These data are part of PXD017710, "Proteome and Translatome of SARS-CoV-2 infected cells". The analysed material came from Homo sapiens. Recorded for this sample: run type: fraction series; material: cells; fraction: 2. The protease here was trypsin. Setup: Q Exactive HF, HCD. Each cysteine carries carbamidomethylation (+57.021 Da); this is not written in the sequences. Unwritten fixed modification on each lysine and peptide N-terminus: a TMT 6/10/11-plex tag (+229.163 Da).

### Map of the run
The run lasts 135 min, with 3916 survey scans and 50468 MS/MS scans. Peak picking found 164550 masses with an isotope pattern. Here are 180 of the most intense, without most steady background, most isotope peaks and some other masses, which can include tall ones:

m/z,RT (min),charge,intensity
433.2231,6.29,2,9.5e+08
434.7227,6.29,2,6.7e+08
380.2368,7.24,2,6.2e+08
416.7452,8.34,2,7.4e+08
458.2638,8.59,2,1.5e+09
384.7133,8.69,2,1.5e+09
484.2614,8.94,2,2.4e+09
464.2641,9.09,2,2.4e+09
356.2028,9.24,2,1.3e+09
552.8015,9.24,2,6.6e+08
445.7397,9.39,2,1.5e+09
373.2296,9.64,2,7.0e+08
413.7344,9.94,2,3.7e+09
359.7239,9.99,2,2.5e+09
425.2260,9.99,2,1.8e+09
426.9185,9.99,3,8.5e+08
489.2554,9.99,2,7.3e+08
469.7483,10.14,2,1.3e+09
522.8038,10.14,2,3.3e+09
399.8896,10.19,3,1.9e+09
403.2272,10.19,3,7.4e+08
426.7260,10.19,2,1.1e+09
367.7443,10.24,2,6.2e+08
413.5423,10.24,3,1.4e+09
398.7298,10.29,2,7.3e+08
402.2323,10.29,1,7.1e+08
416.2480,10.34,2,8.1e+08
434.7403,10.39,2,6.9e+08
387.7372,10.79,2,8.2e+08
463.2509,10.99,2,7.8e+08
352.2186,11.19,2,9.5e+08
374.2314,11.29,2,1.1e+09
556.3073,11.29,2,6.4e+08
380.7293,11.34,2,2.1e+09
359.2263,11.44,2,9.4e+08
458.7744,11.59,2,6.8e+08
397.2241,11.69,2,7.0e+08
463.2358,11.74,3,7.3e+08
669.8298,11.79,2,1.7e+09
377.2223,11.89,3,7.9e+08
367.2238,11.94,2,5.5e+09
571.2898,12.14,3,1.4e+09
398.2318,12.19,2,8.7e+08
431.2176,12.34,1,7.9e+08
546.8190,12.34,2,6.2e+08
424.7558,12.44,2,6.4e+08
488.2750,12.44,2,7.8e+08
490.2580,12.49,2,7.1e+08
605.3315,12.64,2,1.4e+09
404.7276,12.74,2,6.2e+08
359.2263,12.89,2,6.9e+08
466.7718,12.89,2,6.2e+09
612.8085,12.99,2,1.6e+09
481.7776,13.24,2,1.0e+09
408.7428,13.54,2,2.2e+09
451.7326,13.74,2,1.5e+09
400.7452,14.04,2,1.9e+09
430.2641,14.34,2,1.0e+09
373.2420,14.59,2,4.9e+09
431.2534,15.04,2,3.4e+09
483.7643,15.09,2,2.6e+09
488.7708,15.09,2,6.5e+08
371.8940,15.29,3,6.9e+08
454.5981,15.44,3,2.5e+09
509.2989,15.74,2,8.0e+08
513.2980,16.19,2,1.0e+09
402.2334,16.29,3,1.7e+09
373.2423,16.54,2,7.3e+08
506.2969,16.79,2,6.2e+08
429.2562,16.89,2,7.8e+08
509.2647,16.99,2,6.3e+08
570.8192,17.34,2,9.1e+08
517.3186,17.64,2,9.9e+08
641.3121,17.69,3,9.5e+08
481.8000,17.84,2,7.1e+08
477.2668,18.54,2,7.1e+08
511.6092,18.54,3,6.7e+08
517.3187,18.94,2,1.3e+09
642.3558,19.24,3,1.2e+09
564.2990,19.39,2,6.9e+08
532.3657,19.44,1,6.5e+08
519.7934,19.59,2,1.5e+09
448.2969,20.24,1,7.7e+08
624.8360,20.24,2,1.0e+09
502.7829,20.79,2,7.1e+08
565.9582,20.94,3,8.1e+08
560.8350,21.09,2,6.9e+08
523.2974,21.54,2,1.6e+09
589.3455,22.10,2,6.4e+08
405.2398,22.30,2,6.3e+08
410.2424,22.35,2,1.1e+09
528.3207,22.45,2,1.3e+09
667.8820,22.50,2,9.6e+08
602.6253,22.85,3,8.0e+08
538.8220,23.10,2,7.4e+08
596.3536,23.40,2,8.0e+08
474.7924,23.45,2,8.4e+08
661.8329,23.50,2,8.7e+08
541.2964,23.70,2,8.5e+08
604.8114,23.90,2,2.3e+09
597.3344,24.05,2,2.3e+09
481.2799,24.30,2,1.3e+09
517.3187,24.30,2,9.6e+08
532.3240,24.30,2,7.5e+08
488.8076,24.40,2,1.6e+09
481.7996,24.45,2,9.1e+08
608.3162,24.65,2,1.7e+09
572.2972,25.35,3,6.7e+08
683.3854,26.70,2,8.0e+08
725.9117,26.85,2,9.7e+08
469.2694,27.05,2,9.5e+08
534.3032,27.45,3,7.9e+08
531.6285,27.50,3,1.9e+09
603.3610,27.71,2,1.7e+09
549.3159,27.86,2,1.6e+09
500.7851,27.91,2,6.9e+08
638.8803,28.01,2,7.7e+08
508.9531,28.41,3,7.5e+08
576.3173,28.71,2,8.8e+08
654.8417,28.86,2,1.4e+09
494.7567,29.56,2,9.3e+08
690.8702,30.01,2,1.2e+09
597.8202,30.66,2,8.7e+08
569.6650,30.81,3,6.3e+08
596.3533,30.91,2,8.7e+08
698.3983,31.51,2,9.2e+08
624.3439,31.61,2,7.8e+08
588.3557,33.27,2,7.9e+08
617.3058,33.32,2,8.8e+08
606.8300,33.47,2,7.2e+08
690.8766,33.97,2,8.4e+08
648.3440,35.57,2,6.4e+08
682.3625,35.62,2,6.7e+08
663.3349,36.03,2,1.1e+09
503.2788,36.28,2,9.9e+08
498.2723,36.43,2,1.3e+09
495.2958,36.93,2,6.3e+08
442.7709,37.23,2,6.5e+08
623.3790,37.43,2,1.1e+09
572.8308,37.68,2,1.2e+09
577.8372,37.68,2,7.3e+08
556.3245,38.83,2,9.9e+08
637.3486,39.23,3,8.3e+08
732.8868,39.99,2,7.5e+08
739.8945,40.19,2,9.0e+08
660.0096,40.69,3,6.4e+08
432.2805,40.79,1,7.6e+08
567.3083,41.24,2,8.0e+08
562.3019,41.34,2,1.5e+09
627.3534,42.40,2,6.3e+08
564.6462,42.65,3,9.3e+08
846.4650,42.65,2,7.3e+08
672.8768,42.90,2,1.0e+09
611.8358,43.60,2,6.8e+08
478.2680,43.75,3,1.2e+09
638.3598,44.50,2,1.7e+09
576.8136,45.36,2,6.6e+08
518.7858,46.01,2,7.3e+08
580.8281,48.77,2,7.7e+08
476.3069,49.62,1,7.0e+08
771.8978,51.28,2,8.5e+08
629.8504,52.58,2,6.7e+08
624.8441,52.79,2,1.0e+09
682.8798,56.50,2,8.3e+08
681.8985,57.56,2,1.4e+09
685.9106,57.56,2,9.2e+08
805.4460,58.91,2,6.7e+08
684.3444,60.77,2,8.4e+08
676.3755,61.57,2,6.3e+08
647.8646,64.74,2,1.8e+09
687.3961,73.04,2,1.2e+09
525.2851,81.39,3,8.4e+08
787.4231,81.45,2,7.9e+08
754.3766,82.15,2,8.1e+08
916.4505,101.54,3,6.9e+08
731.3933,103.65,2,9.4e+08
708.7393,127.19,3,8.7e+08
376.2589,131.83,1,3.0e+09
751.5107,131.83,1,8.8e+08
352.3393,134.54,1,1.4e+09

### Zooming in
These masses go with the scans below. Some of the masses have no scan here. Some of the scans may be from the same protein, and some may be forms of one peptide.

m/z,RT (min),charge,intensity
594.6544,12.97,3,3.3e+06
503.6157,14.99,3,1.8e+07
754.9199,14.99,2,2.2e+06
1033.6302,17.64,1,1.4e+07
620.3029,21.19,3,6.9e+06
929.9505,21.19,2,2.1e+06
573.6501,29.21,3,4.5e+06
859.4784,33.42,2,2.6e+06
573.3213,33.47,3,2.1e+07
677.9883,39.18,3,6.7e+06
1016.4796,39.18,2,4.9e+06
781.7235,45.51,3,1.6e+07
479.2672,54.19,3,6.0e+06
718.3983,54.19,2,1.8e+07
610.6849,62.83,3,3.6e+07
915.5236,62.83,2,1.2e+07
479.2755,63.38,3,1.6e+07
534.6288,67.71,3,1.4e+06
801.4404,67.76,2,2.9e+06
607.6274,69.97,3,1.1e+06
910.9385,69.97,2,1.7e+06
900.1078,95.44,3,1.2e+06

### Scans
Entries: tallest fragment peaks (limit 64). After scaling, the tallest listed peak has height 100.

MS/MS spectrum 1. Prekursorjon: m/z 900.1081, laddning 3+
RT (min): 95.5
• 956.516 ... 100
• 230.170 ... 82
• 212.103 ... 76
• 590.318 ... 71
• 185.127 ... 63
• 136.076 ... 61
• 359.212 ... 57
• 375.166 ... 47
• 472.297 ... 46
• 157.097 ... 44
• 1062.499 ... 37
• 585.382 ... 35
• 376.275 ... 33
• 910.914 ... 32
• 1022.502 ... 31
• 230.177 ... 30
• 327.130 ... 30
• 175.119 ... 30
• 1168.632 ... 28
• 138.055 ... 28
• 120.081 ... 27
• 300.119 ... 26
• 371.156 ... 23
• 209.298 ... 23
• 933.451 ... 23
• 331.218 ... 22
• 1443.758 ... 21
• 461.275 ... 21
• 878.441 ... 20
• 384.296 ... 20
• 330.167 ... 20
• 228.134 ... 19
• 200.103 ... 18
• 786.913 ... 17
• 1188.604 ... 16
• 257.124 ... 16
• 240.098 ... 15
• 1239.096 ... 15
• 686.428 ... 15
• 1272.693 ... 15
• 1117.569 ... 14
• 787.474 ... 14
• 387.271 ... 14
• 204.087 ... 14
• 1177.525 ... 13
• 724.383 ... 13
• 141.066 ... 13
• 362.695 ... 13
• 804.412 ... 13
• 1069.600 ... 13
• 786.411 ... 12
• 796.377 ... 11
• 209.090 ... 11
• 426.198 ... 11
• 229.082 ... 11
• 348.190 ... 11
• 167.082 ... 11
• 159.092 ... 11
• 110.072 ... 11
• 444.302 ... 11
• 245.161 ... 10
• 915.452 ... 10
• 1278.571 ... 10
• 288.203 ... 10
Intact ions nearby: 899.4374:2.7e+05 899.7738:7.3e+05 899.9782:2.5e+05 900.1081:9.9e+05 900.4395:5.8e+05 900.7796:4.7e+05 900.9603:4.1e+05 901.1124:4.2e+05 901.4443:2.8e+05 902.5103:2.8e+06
Top hit: not identified

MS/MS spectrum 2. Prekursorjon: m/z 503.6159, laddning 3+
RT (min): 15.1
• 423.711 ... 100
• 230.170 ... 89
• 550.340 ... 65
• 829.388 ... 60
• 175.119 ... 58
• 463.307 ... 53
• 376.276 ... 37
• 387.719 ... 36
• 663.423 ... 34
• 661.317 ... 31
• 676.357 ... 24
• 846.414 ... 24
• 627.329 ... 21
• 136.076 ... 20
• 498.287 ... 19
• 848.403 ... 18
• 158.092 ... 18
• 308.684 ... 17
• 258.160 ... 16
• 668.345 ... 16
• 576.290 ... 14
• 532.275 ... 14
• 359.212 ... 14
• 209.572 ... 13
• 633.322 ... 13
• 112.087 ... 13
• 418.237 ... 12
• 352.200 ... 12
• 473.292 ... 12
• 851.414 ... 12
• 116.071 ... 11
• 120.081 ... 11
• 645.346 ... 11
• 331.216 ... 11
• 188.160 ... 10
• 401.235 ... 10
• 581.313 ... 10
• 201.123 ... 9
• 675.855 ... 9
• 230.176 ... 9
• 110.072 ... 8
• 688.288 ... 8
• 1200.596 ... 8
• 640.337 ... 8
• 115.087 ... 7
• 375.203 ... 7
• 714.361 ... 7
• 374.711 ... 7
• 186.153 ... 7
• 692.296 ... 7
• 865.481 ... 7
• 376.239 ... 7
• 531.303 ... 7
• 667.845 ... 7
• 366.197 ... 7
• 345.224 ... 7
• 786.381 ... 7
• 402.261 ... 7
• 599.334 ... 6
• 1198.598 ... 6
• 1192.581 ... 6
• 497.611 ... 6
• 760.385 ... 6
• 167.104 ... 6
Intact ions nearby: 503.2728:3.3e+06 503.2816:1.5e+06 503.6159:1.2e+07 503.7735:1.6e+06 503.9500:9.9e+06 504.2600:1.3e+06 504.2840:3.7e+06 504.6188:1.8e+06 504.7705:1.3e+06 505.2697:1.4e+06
Top hit: ERESDLSSK (99%)
Fragment annotation:
mz,ion
112.087,imm(R-NH3)
201.123,LS internal
230.170,intact tag
258.160,b2++
331.216,a1
359.212,b1
366.197,b4++
376.276,y1
423.711,b5++
463.307,y2
497.611,parent-H2O+++
498.287,b2-NH3
550.340,y3
627.329,b3-NH3
663.423,y4
714.361,b4-NH3
829.388,b5-NH3
846.414,b5
865.481,y6

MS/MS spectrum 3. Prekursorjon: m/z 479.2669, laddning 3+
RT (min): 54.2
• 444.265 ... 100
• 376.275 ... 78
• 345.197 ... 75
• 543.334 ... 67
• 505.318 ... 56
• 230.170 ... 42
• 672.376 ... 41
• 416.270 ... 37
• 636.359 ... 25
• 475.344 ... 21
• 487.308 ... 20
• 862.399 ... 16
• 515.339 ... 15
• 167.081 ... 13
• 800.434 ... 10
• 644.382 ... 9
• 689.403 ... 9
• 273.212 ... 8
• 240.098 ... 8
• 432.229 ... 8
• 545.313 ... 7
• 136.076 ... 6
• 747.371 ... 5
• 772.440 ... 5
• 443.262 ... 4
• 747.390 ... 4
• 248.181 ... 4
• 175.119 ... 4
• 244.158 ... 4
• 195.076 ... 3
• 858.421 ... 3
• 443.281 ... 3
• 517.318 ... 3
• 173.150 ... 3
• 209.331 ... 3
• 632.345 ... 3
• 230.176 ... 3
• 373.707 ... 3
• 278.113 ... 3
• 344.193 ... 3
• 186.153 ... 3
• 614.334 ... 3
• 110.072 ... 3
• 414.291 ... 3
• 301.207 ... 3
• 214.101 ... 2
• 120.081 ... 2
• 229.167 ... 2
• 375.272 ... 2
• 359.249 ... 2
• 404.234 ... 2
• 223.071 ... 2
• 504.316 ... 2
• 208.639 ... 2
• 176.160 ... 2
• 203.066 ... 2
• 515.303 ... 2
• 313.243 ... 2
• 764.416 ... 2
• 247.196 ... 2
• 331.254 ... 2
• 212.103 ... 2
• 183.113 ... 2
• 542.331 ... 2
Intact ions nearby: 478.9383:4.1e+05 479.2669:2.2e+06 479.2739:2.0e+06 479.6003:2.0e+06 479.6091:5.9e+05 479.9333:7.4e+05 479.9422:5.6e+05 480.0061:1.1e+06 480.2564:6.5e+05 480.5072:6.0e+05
Top hit: DVVEQMEK (99%)
Fragment annotation:
mz,ion
230.170,intact tag
244.158,y2-H2O++
345.197,b1
359.249,y1-NH3
373.707,y4-H2O++
376.275,y1
416.270,a2
444.265,b2
487.308,y2-H2O
505.318,y2
515.339,a3
543.334,b3
636.359,y3
644.382,a4
672.376,b4
747.390,y4-NH3
764.416,y4
772.440,a5
800.434,b5

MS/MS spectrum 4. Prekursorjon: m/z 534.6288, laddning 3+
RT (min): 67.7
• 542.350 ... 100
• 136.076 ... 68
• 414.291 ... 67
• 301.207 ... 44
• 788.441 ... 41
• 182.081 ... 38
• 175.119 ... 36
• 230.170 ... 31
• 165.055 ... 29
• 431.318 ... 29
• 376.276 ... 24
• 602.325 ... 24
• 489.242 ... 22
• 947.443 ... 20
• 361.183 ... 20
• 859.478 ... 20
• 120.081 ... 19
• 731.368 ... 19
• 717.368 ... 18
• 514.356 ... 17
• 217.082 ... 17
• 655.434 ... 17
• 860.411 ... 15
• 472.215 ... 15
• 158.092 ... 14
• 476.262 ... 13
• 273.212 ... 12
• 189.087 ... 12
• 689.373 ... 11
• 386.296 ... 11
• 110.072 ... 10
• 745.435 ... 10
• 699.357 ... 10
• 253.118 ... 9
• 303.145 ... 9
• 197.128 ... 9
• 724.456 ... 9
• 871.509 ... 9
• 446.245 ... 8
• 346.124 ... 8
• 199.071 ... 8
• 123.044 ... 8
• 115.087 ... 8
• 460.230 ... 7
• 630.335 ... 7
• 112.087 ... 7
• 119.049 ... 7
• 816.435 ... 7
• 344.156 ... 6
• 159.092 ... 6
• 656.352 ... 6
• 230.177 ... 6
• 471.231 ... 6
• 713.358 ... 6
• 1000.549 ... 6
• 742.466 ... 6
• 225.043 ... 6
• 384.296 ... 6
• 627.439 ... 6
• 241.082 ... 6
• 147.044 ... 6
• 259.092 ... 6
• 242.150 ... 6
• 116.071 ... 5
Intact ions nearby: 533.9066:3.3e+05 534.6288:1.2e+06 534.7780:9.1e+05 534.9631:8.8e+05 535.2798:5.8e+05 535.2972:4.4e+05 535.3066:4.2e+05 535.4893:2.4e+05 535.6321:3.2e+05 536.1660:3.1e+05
Top hit: ALQISEEIQGER (99%)
Fragment annotation:
mz,ion
112.087,imm(R-NH3)
158.092,y1-NH3
175.119,y1
189.087,SE-CO internal
199.071,SE-H2O internal
217.082,SE internal
230.170,intact tag
241.082,EE-H2O internal
242.150,LQ internal
259.092,EE internal
273.212,a1
301.207,b1
344.156,y3-NH3
346.124,SEE internal
361.183,y3
386.296,a2
414.291,b2
471.231,y4-H2O
472.215,y4-NH3
489.242,y4
514.356,a3
542.350,b3
602.325,y5
627.439,a4
655.434,b4
713.358,y6-H2O
724.456,b5-H2O
731.368,y6
742.466,b5
860.411,y7
871.509,b6
947.443,y8
1000.549,b7

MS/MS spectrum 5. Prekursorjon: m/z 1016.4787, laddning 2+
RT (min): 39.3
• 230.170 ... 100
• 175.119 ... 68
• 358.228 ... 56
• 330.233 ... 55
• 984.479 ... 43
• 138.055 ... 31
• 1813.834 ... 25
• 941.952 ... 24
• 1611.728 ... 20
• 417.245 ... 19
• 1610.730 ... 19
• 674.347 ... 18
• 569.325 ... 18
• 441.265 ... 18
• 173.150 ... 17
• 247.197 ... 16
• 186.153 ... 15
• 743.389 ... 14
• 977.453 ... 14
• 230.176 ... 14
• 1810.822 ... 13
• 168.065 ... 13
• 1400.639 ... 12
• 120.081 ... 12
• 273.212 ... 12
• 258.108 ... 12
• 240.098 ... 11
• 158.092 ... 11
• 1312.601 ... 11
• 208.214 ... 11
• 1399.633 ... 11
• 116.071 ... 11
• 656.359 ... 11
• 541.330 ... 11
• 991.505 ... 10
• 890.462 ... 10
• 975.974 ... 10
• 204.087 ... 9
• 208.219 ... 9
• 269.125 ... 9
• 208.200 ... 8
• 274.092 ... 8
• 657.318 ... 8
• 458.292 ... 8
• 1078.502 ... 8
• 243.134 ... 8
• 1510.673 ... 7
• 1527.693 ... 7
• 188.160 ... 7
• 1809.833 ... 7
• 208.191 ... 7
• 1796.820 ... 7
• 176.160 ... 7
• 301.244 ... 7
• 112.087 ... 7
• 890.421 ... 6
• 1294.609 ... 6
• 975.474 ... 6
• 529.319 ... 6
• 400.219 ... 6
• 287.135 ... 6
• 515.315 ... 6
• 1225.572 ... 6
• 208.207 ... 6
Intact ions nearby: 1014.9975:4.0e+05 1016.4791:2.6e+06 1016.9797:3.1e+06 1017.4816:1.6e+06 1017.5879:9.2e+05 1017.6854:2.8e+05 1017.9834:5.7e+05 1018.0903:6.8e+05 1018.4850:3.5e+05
Top hit: QM[Oxidation]QSSFTSSEQELER (99%)
Fragment annotation:
mz,ion
112.087,imm(R-NH3)
120.081,imm(F)
158.092,y1-NH3
175.119,y1
230.170,intact tag
287.135,y2-NH3
330.233,a1
358.228,b1
400.219,y3-NH3
417.245,y3
441.265,b2-CH4SO
569.325,b3-CH4SO
656.359,b4-CH4SO
657.318,y5-NH3
674.347,y5
743.389,b5-CH4SO
890.421,y7
890.462,b6-CH4SO
977.453,y8
984.479,parent-CH4SO++
991.505,b7-CH4SO
1078.502,y9
1225.572,y10
1294.609,b10-CH4SO
1312.601,y11
1399.633,y12
1400.639,y12 isotope
1510.673,y13-NH3
1527.693,y13
1610.730,y14-CH4SO
1611.728,y14-CH4SO isotope

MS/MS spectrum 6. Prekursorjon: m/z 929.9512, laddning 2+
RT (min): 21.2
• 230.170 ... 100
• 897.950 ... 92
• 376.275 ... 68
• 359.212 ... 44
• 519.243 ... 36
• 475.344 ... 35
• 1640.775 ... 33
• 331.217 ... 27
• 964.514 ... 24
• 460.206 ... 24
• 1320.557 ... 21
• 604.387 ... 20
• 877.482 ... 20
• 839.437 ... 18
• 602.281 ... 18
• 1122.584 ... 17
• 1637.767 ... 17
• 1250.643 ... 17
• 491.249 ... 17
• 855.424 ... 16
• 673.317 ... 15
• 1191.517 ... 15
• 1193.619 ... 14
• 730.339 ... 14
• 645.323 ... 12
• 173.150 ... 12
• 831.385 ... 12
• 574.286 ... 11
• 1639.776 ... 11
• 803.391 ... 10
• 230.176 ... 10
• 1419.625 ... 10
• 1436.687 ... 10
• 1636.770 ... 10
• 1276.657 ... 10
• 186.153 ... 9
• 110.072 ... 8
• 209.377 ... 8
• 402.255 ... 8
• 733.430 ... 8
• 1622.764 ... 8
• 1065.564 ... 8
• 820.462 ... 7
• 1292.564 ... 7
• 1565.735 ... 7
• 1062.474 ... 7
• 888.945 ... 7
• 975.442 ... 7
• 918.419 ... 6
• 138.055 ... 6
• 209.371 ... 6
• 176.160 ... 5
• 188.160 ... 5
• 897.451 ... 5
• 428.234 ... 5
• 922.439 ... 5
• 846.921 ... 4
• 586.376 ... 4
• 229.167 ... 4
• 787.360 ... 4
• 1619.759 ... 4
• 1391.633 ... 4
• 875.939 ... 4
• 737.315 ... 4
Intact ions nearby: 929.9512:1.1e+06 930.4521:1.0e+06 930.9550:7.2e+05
Top hit: ECM[Oxidation]AGTSGSEEVK (99%)
Fragment annotation:
mz,ion
230.170,intact tag
331.217,a1
359.212,b1
376.275,y1
475.344,y2
491.249,a2
519.243,b2
586.376,y3-H2O
602.281,b3-CH4SO
604.387,y3
673.317,b4-CH4SO
730.339,b5-CH4SO
733.430,y4
737.315,b4
820.462,y5
831.385,b6-CH4SO
877.482,y6
897.950,parent-CH4SO++
918.419,b7-CH4SO
964.514,y7
975.442,b8-CH4SO
1062.474,b9-CH4SO
1065.564,y8
1122.584,y9
1191.517,b10-CH4SO
1193.619,y10
1276.657,y11-CH4SO
1320.557,b11-CH4SO
1419.625,b12-CH4SO
1436.687,y12-CH4SO

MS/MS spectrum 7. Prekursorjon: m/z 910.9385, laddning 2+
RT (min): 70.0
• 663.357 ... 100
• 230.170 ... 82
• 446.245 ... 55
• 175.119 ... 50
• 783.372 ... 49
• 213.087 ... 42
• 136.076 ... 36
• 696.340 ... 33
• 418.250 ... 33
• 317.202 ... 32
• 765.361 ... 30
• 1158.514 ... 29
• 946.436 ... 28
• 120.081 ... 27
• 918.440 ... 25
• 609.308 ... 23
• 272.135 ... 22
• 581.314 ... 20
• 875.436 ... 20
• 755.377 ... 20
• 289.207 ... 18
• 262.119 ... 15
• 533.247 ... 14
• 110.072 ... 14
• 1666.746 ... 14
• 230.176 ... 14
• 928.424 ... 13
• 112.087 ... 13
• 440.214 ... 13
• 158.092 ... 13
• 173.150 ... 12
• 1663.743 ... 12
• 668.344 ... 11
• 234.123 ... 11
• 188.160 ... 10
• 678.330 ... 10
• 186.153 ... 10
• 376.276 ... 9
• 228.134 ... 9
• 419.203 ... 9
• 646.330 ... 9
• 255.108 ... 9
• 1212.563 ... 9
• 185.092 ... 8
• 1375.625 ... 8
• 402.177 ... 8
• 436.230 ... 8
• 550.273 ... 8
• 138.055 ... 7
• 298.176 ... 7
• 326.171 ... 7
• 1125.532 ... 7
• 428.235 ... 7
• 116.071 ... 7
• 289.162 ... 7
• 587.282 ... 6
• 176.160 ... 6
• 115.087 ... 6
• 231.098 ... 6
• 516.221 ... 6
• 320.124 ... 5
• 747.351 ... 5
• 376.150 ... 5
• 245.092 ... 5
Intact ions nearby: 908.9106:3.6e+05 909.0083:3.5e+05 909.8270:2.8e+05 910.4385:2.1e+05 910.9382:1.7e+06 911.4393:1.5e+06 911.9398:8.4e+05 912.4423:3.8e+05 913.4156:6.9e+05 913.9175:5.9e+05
Top hit: SEYSSYPDINFNR (99%)
Fragment annotation:
mz,ion
112.087,imm(R-NH3)
120.081,imm(F)
136.076,imm(Y)
158.092,y1-NH3
175.119,y1
185.092,PD-CO internal
213.087,PD internal
228.134,IN internal
230.170,intact tag
234.123,NF-CO internal
262.119,NF internal
272.135,y2-NH3
289.162,y2
289.207,a1
317.202,b1
326.171,PDI internal
376.150,YPD internal
418.250,a2
419.203,y3-NH3
428.235,b2-H2O
436.230,y3
440.214,PDIN internal
446.245,b2
533.247,y4-NH3
550.273,y4
581.314,a3
587.282,PDINF internal
609.308,b3
646.330,y5-NH3
663.357,y5
668.344,a4
678.330,b4-H2O
696.340,b4
755.377,a5
765.361,b5-H2O
783.372,b5
875.436,y7
918.440,a6
928.424,b6-H2O
946.436,b6
1125.532,y9
1158.514,b8
1212.563,y10
1375.625,y11

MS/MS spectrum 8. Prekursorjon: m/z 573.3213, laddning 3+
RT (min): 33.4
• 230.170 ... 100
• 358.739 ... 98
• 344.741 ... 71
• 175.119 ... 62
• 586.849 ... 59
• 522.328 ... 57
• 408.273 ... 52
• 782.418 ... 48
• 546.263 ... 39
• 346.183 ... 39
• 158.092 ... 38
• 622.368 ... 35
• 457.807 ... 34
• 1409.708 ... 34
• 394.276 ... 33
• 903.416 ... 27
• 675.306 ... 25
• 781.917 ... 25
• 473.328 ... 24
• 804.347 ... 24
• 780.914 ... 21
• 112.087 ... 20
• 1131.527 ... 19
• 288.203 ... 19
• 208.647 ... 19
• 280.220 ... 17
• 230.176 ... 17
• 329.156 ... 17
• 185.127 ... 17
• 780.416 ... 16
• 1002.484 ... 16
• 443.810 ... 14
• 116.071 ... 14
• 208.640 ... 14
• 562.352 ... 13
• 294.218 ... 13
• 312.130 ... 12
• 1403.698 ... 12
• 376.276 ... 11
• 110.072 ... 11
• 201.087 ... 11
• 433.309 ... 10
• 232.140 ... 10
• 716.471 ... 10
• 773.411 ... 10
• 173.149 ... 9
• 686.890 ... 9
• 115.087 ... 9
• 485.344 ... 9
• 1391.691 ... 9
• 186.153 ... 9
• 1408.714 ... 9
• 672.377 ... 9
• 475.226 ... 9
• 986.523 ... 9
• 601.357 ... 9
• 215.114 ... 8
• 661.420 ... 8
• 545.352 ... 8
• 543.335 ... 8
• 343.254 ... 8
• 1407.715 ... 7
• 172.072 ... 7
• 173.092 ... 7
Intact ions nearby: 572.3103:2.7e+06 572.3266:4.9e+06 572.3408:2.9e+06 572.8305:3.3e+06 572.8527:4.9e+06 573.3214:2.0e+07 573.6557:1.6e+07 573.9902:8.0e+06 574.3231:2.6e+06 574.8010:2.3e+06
Top hit: KEVVEEAENGR (99%)
Fragment annotation:
mz,ion
112.087,imm(R-NH3)
158.092,y1-NH3
172.072,NG internal
173.092,EA-CO internal
175.119,y1
201.087,EA internal
215.114,y2-NH3
230.170,intact tag
232.140,y2
294.218,b1++
329.156,y3-NH3
346.183,y3
358.739,b2++
408.273,b3++
457.807,b4++
475.226,y4
522.328,b5++
546.263,y5
586.849,b6++
622.368,b7++
675.306,y6
686.890,b8++
716.471,b2
804.347,y7
903.416,y8
1002.484,y9
1131.527,y10

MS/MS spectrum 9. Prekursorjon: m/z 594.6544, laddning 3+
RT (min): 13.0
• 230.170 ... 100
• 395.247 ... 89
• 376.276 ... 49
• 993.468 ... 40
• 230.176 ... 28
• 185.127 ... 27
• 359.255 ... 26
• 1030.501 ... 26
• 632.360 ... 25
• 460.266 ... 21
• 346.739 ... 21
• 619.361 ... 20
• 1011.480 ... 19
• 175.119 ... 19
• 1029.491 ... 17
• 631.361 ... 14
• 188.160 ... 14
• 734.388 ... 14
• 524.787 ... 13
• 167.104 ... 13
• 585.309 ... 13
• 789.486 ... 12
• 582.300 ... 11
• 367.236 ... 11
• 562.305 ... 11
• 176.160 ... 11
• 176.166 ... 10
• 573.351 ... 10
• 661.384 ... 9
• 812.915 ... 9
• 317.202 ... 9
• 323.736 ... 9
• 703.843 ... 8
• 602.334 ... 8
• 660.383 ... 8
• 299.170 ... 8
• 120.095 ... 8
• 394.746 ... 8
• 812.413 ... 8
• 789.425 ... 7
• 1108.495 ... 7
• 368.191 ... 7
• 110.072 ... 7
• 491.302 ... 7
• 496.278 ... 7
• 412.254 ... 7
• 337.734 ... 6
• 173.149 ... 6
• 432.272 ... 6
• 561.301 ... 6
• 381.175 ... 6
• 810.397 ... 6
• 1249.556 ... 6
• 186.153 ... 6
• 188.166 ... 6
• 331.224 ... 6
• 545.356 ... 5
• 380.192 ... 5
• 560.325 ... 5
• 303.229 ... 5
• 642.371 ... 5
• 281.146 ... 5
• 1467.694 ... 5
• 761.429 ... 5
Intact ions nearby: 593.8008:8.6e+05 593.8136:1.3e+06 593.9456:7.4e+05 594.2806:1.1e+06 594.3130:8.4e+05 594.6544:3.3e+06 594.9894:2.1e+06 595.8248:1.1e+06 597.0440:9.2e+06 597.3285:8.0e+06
Top hit: SKN[Deamidated]GSDDQDK (99%)
Fragment annotation:
mz,ion
230.170,intact tag
317.202,b1
337.734,b2++
376.276,y1
395.247,b3++
491.302,y2
524.787,b6++
582.300,b7++
602.334,y3-NH3
619.361,y3
703.843,b9++
734.388,y4
789.486,b3
993.468,y7
1108.495,y8

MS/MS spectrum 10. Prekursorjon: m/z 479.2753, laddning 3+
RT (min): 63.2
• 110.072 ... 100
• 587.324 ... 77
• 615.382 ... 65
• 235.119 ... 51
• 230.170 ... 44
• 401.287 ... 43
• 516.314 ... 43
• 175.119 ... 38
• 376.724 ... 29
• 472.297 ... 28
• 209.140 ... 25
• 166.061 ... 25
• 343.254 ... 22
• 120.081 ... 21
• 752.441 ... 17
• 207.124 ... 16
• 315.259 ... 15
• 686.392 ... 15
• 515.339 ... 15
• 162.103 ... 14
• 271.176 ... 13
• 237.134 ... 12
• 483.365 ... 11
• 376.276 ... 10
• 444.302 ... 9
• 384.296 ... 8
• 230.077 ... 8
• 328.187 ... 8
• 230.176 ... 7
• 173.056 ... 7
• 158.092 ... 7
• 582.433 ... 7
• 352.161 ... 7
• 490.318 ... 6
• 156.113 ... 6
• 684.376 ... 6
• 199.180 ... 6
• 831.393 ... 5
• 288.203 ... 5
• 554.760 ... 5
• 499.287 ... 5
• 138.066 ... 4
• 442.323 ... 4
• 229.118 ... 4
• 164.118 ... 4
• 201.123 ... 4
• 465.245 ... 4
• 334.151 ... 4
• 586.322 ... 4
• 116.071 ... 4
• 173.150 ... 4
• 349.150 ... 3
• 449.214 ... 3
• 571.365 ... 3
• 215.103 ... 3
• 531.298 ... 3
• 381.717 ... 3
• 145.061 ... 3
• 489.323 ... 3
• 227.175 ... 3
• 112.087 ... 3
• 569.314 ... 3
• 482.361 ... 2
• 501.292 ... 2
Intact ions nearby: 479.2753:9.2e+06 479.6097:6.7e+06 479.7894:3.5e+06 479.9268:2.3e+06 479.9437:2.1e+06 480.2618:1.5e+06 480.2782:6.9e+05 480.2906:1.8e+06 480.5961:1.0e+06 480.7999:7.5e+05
Top hit: LEDPHVDIIR (99%)
Fragment annotation:
mz,ion
110.072,imm(H)
112.087,imm(R-NH3)
158.092,y1-NH3
175.119,y1
199.180,II-CO internal
201.123,DI-CO internal
207.124,PH-CO internal
209.140,HV-CO internal
215.103,VD internal
227.175,II internal
229.118,DI internal
230.170,intact tag
235.119,PH internal
237.134,HV internal
271.176,y2-NH3
288.203,y2
315.259,a1
328.187,VDI internal
343.254,b1
352.161,HVD internal
376.724,y6++
401.287,y3
444.302,a2
449.214,DPHV internal
465.245,HVDI internal
472.297,b2
499.287,y4-NH3
516.314,y4
569.314,b3-H2O
587.324,b3
615.382,y5
684.376,b4
752.441,y6

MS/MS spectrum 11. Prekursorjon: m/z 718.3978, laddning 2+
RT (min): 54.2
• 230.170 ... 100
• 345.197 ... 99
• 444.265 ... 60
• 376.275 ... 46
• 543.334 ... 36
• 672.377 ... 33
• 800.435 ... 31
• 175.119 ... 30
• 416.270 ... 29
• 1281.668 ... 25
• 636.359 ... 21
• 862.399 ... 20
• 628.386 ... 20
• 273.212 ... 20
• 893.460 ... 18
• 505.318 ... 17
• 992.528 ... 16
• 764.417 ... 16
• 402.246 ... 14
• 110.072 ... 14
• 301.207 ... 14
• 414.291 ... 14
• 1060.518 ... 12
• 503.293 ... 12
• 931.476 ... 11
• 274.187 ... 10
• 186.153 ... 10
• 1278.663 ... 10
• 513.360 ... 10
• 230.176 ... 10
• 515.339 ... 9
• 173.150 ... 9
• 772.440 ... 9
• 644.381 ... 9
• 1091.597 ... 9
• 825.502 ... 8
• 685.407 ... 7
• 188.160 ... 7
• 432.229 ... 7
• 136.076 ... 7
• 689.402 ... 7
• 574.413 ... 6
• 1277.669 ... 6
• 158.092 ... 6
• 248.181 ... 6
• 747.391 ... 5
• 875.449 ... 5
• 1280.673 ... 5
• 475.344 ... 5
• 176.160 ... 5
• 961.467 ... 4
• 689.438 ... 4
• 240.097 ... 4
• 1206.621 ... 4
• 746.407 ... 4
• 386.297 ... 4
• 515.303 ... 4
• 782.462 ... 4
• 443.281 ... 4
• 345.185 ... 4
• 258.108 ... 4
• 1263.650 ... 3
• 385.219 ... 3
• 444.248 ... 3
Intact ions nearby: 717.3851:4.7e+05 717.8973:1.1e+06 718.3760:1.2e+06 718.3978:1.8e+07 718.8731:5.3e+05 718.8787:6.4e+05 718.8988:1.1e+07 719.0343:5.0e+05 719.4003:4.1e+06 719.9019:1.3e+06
Same neutral mass as scan 3, in a different charge state and at about the same time. The peaks in common include that scan's b2, b3, b4, b5, y1, y2, y3 and y4.
Top hit: DVVEQMEK (99%)
Fragment annotation:
mz,ion
230.170,intact tag
240.097,EQ-H2O internal
258.108,EQ internal
345.197,b1
376.275,y1
416.270,a2
444.265,b2
505.318,y2
515.339,a3
543.334,b3
636.359,y3
644.381,a4
672.377,b4
746.407,y4-H2O
747.391,y4-NH3
764.417,y4
772.440,a5
800.435,b5
875.449,y5-H2O
893.460,y5
931.476,b6
992.528,y6
1060.518,b7
1091.597,y7

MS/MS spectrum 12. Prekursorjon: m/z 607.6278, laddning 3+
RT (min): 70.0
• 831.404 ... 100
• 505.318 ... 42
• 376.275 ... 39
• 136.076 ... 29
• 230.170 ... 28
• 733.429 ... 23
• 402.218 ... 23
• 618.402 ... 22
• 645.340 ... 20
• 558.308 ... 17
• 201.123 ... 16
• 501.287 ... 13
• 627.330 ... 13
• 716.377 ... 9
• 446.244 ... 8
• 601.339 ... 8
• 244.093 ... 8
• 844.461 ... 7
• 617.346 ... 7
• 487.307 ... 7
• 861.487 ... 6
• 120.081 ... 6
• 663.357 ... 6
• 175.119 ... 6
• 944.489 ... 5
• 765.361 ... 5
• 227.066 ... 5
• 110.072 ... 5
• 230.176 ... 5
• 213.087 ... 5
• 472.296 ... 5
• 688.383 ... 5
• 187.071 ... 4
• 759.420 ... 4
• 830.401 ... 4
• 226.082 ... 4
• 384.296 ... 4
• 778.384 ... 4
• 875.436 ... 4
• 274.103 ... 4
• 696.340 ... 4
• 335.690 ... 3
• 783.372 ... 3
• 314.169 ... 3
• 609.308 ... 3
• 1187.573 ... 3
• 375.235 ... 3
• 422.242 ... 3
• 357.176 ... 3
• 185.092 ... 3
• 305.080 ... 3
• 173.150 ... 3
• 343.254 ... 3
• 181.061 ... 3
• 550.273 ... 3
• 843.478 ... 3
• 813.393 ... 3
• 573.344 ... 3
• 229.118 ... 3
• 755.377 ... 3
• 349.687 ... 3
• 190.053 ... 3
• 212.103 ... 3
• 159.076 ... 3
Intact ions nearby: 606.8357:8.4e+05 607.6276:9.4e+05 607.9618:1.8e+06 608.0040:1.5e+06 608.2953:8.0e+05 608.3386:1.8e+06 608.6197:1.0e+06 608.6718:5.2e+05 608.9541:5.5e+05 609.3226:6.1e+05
Same neutral mass as scan 7, in a different charge state and at about the same time. Recurring here: that scan's b2, b3, b4, b5, y1, y4, y5 and y7.
Top hit: SEYSSYPDINFNR (90%)
Fragment annotation:
mz,ion
120.081,imm(F)
136.076,imm(Y)
175.119,y1
230.170,intact tag
446.244,b2
550.273,y4
609.308,b3
663.357,y5
696.340,b4
755.377,a5
765.361,b5-H2O
778.384,y6
783.372,b5
875.436,y7

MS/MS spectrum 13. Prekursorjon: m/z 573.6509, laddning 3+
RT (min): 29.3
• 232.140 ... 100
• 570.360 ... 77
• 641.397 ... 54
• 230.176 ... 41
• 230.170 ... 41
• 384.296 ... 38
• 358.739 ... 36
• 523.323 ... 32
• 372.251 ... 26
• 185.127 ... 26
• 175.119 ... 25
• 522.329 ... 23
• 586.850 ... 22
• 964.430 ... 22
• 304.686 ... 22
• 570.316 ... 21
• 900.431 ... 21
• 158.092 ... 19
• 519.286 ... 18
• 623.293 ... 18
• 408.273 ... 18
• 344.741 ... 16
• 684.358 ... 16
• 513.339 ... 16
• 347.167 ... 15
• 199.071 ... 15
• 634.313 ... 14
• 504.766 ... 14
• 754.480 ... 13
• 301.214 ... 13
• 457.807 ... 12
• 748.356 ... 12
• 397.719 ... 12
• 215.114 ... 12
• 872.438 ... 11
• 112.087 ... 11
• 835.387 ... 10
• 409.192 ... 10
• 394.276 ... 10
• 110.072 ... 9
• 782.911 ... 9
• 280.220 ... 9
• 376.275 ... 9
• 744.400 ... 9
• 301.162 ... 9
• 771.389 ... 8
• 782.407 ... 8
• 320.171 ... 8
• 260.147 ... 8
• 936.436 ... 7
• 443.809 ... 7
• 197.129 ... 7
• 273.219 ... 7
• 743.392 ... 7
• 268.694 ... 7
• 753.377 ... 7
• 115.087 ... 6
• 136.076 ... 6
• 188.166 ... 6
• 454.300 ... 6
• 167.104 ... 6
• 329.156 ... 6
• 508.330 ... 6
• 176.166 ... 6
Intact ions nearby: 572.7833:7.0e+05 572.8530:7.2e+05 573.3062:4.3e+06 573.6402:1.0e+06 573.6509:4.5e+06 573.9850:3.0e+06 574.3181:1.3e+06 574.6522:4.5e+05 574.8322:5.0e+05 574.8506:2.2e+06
Against scan 8, this peptide measures about 0.99 Da heavier. Recurring here: that scan's b2++, b3++, b4++, b5++, b6++, y1 and y2. Shifted by that mass: that scan's y3 to 347.167.
Top hit: KEVVEEAEN[Deamidated]GR (99%)
Fragment annotation:
mz,ion
112.087,imm(R-NH3)
158.092,y1-NH3
175.119,y1
215.114,y2-NH3
230.170,intact tag
232.140,y2
329.156,y3-H2O
347.167,y3
358.739,b2++
408.273,b3++
457.807,b4++
522.329,b5++
586.850,b6++
744.400,b9++

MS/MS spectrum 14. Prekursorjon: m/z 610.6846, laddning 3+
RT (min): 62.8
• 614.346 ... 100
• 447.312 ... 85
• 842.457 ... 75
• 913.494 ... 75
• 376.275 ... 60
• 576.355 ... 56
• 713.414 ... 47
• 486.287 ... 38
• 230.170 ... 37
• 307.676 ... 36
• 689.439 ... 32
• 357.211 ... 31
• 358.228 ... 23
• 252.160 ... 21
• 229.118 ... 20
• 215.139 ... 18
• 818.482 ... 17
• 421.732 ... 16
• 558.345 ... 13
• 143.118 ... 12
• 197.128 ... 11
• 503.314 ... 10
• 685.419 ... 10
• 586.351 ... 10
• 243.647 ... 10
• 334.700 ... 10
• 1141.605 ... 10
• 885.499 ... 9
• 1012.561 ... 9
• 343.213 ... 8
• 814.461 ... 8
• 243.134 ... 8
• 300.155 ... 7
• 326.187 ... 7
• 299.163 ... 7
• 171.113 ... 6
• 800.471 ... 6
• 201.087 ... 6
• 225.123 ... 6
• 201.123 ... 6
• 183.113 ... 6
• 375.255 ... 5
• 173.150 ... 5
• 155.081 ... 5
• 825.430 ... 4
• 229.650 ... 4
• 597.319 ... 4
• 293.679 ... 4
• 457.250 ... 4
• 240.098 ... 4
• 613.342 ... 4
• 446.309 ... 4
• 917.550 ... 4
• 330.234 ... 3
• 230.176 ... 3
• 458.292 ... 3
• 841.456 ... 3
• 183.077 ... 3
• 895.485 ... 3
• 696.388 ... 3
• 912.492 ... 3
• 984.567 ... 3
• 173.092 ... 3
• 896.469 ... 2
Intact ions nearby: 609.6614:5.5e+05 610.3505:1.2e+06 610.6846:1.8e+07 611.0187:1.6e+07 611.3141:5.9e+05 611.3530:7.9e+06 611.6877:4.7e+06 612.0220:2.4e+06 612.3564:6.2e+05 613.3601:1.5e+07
Top hit: QQQVEAVELEAK (99%)
Fragment annotation:
mz,ion
143.118,AV-CO internal
171.113,AV internal
173.092,EA-CO internal
183.077,EA-H2O internal
201.087,EA internal
201.123,VE-CO internal
215.139,EL-CO internal
225.123,EL-H2O internal
229.118,VE internal
230.170,intact tag
243.134,EL internal
300.155,VEA internal
330.234,a1
358.228,b1
376.275,y1
447.312,y2
458.292,a2
486.287,b2
558.345,y3-H2O
576.355,y3
586.351,a3
597.319,b3-NH3
614.346,b3
685.419,a4
689.439,y4
696.388,b4-NH3
713.414,b4
800.471,y5-H2O
814.461,a5
818.482,y5
825.430,b5-NH3
842.457,b5
885.499,a6
895.485,b6-H2O
896.469,b6-NH3
913.494,b6
917.550,y6
984.567,a7
1012.561,b7
1141.605,b8

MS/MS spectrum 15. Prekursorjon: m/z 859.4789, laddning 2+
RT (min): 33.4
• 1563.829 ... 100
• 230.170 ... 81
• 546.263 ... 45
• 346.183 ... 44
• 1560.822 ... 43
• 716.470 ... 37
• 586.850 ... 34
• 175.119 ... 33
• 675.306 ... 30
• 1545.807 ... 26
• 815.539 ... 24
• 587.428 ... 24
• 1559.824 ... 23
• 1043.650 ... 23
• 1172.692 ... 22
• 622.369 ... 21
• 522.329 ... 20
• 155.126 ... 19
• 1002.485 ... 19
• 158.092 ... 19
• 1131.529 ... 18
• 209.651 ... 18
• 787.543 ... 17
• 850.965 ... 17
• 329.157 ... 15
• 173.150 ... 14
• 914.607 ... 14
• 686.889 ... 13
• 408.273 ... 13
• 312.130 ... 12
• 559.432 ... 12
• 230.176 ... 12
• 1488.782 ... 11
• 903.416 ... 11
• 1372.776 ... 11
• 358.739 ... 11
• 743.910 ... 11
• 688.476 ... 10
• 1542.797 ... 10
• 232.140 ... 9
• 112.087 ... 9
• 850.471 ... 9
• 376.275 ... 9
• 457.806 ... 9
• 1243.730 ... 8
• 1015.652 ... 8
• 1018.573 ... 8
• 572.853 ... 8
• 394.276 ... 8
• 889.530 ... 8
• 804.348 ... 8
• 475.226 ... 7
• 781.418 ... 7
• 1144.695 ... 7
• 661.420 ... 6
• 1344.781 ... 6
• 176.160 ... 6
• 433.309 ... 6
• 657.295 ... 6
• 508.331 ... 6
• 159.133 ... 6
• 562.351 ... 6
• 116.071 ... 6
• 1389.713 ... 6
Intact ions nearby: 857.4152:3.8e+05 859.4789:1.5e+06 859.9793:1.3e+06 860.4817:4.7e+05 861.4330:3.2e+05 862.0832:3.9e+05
The same neutral mass as scan 8, at another charge and at about the same time. Shared peaks include that scan's y3, y4, y5, y6, y7, y8, y9 and y10.
Top hit: KEVVEEAENGR (99%)
Fragment annotation:
mz,ion
112.087,imm(R-NH3)
158.092,y1-NH3
175.119,y1
230.170,intact tag
232.140,y2
329.157,y3-NH3
346.183,y3
475.226,y4
522.329,b5++
546.263,y5
559.432,a1
586.850,b6++
587.428,b1
622.369,b7++
657.295,y6-H2O
675.306,y6
686.889,b8++
688.476,a2
716.470,b2
743.910,b9++
787.543,a3
804.348,y7
815.539,b3
850.471,parent-H2O++
850.965,parent-NH3++
903.416,y8
914.607,b4
1002.485,y9
1015.652,a5
1043.650,b5
1131.529,y10
1144.695,a6
1172.692,b6
1243.730,b7
1344.781,a8
1372.776,b8

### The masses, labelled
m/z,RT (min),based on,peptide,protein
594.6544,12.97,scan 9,SKN[Deamidated]GSDDQDK,KTN1
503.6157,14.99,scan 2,ERESDLSSK,KTN1
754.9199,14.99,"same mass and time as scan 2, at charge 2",ERESDLSSK,KTN1
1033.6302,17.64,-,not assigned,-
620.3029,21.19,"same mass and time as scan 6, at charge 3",ECM[Oxidation]AGTSGSEEVK,KTN1
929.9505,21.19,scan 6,ECM[Oxidation]AGTSGSEEVK,KTN1
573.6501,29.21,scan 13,KEVVEEAEN[Deamidated]GR,PTMA
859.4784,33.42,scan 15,KEVVEEAENGR,PTMA
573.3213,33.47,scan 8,KEVVEEAENGR,PTMA
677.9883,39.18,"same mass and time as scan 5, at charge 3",QM[Oxidation]QSSFTSSEQELER,KTN1
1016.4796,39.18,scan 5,QM[Oxidation]QSSFTSSEQELER,KTN1
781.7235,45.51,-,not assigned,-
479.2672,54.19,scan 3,DVVEQMEK,KTN1
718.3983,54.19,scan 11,DVVEQMEK,KTN1
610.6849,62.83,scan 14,QQQVEAVELEAK,KTN1
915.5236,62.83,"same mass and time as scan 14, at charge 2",QQQVEAVELEAK,KTN1
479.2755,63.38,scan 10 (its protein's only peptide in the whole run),LEDPHVDIIR,TMEM43 (rests on one peptide)
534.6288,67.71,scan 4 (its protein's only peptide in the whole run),ALQISEEIQGER,TTC19 (rests on one peptide)
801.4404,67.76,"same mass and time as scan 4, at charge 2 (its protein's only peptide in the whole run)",ALQISEEIQGER,TTC19 (rests on one peptide)
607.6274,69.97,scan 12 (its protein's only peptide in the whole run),SEYSSYPDINFNR,PARG (rests on one peptide)
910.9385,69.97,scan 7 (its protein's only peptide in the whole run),SEYSSYPDINFNR,PARG (rests on one peptide)
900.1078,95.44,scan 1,not assigned,-

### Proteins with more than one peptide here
- Scans 2, 3, 5, 6, 9, 11 and 14: 6 peptides of Kinectin (KTN1, Q86UP2). These scans cover residues 170-179, 728-735, 951-959, 1062-1073, 1104-1116 and 1177-1191 of its 1357 residues.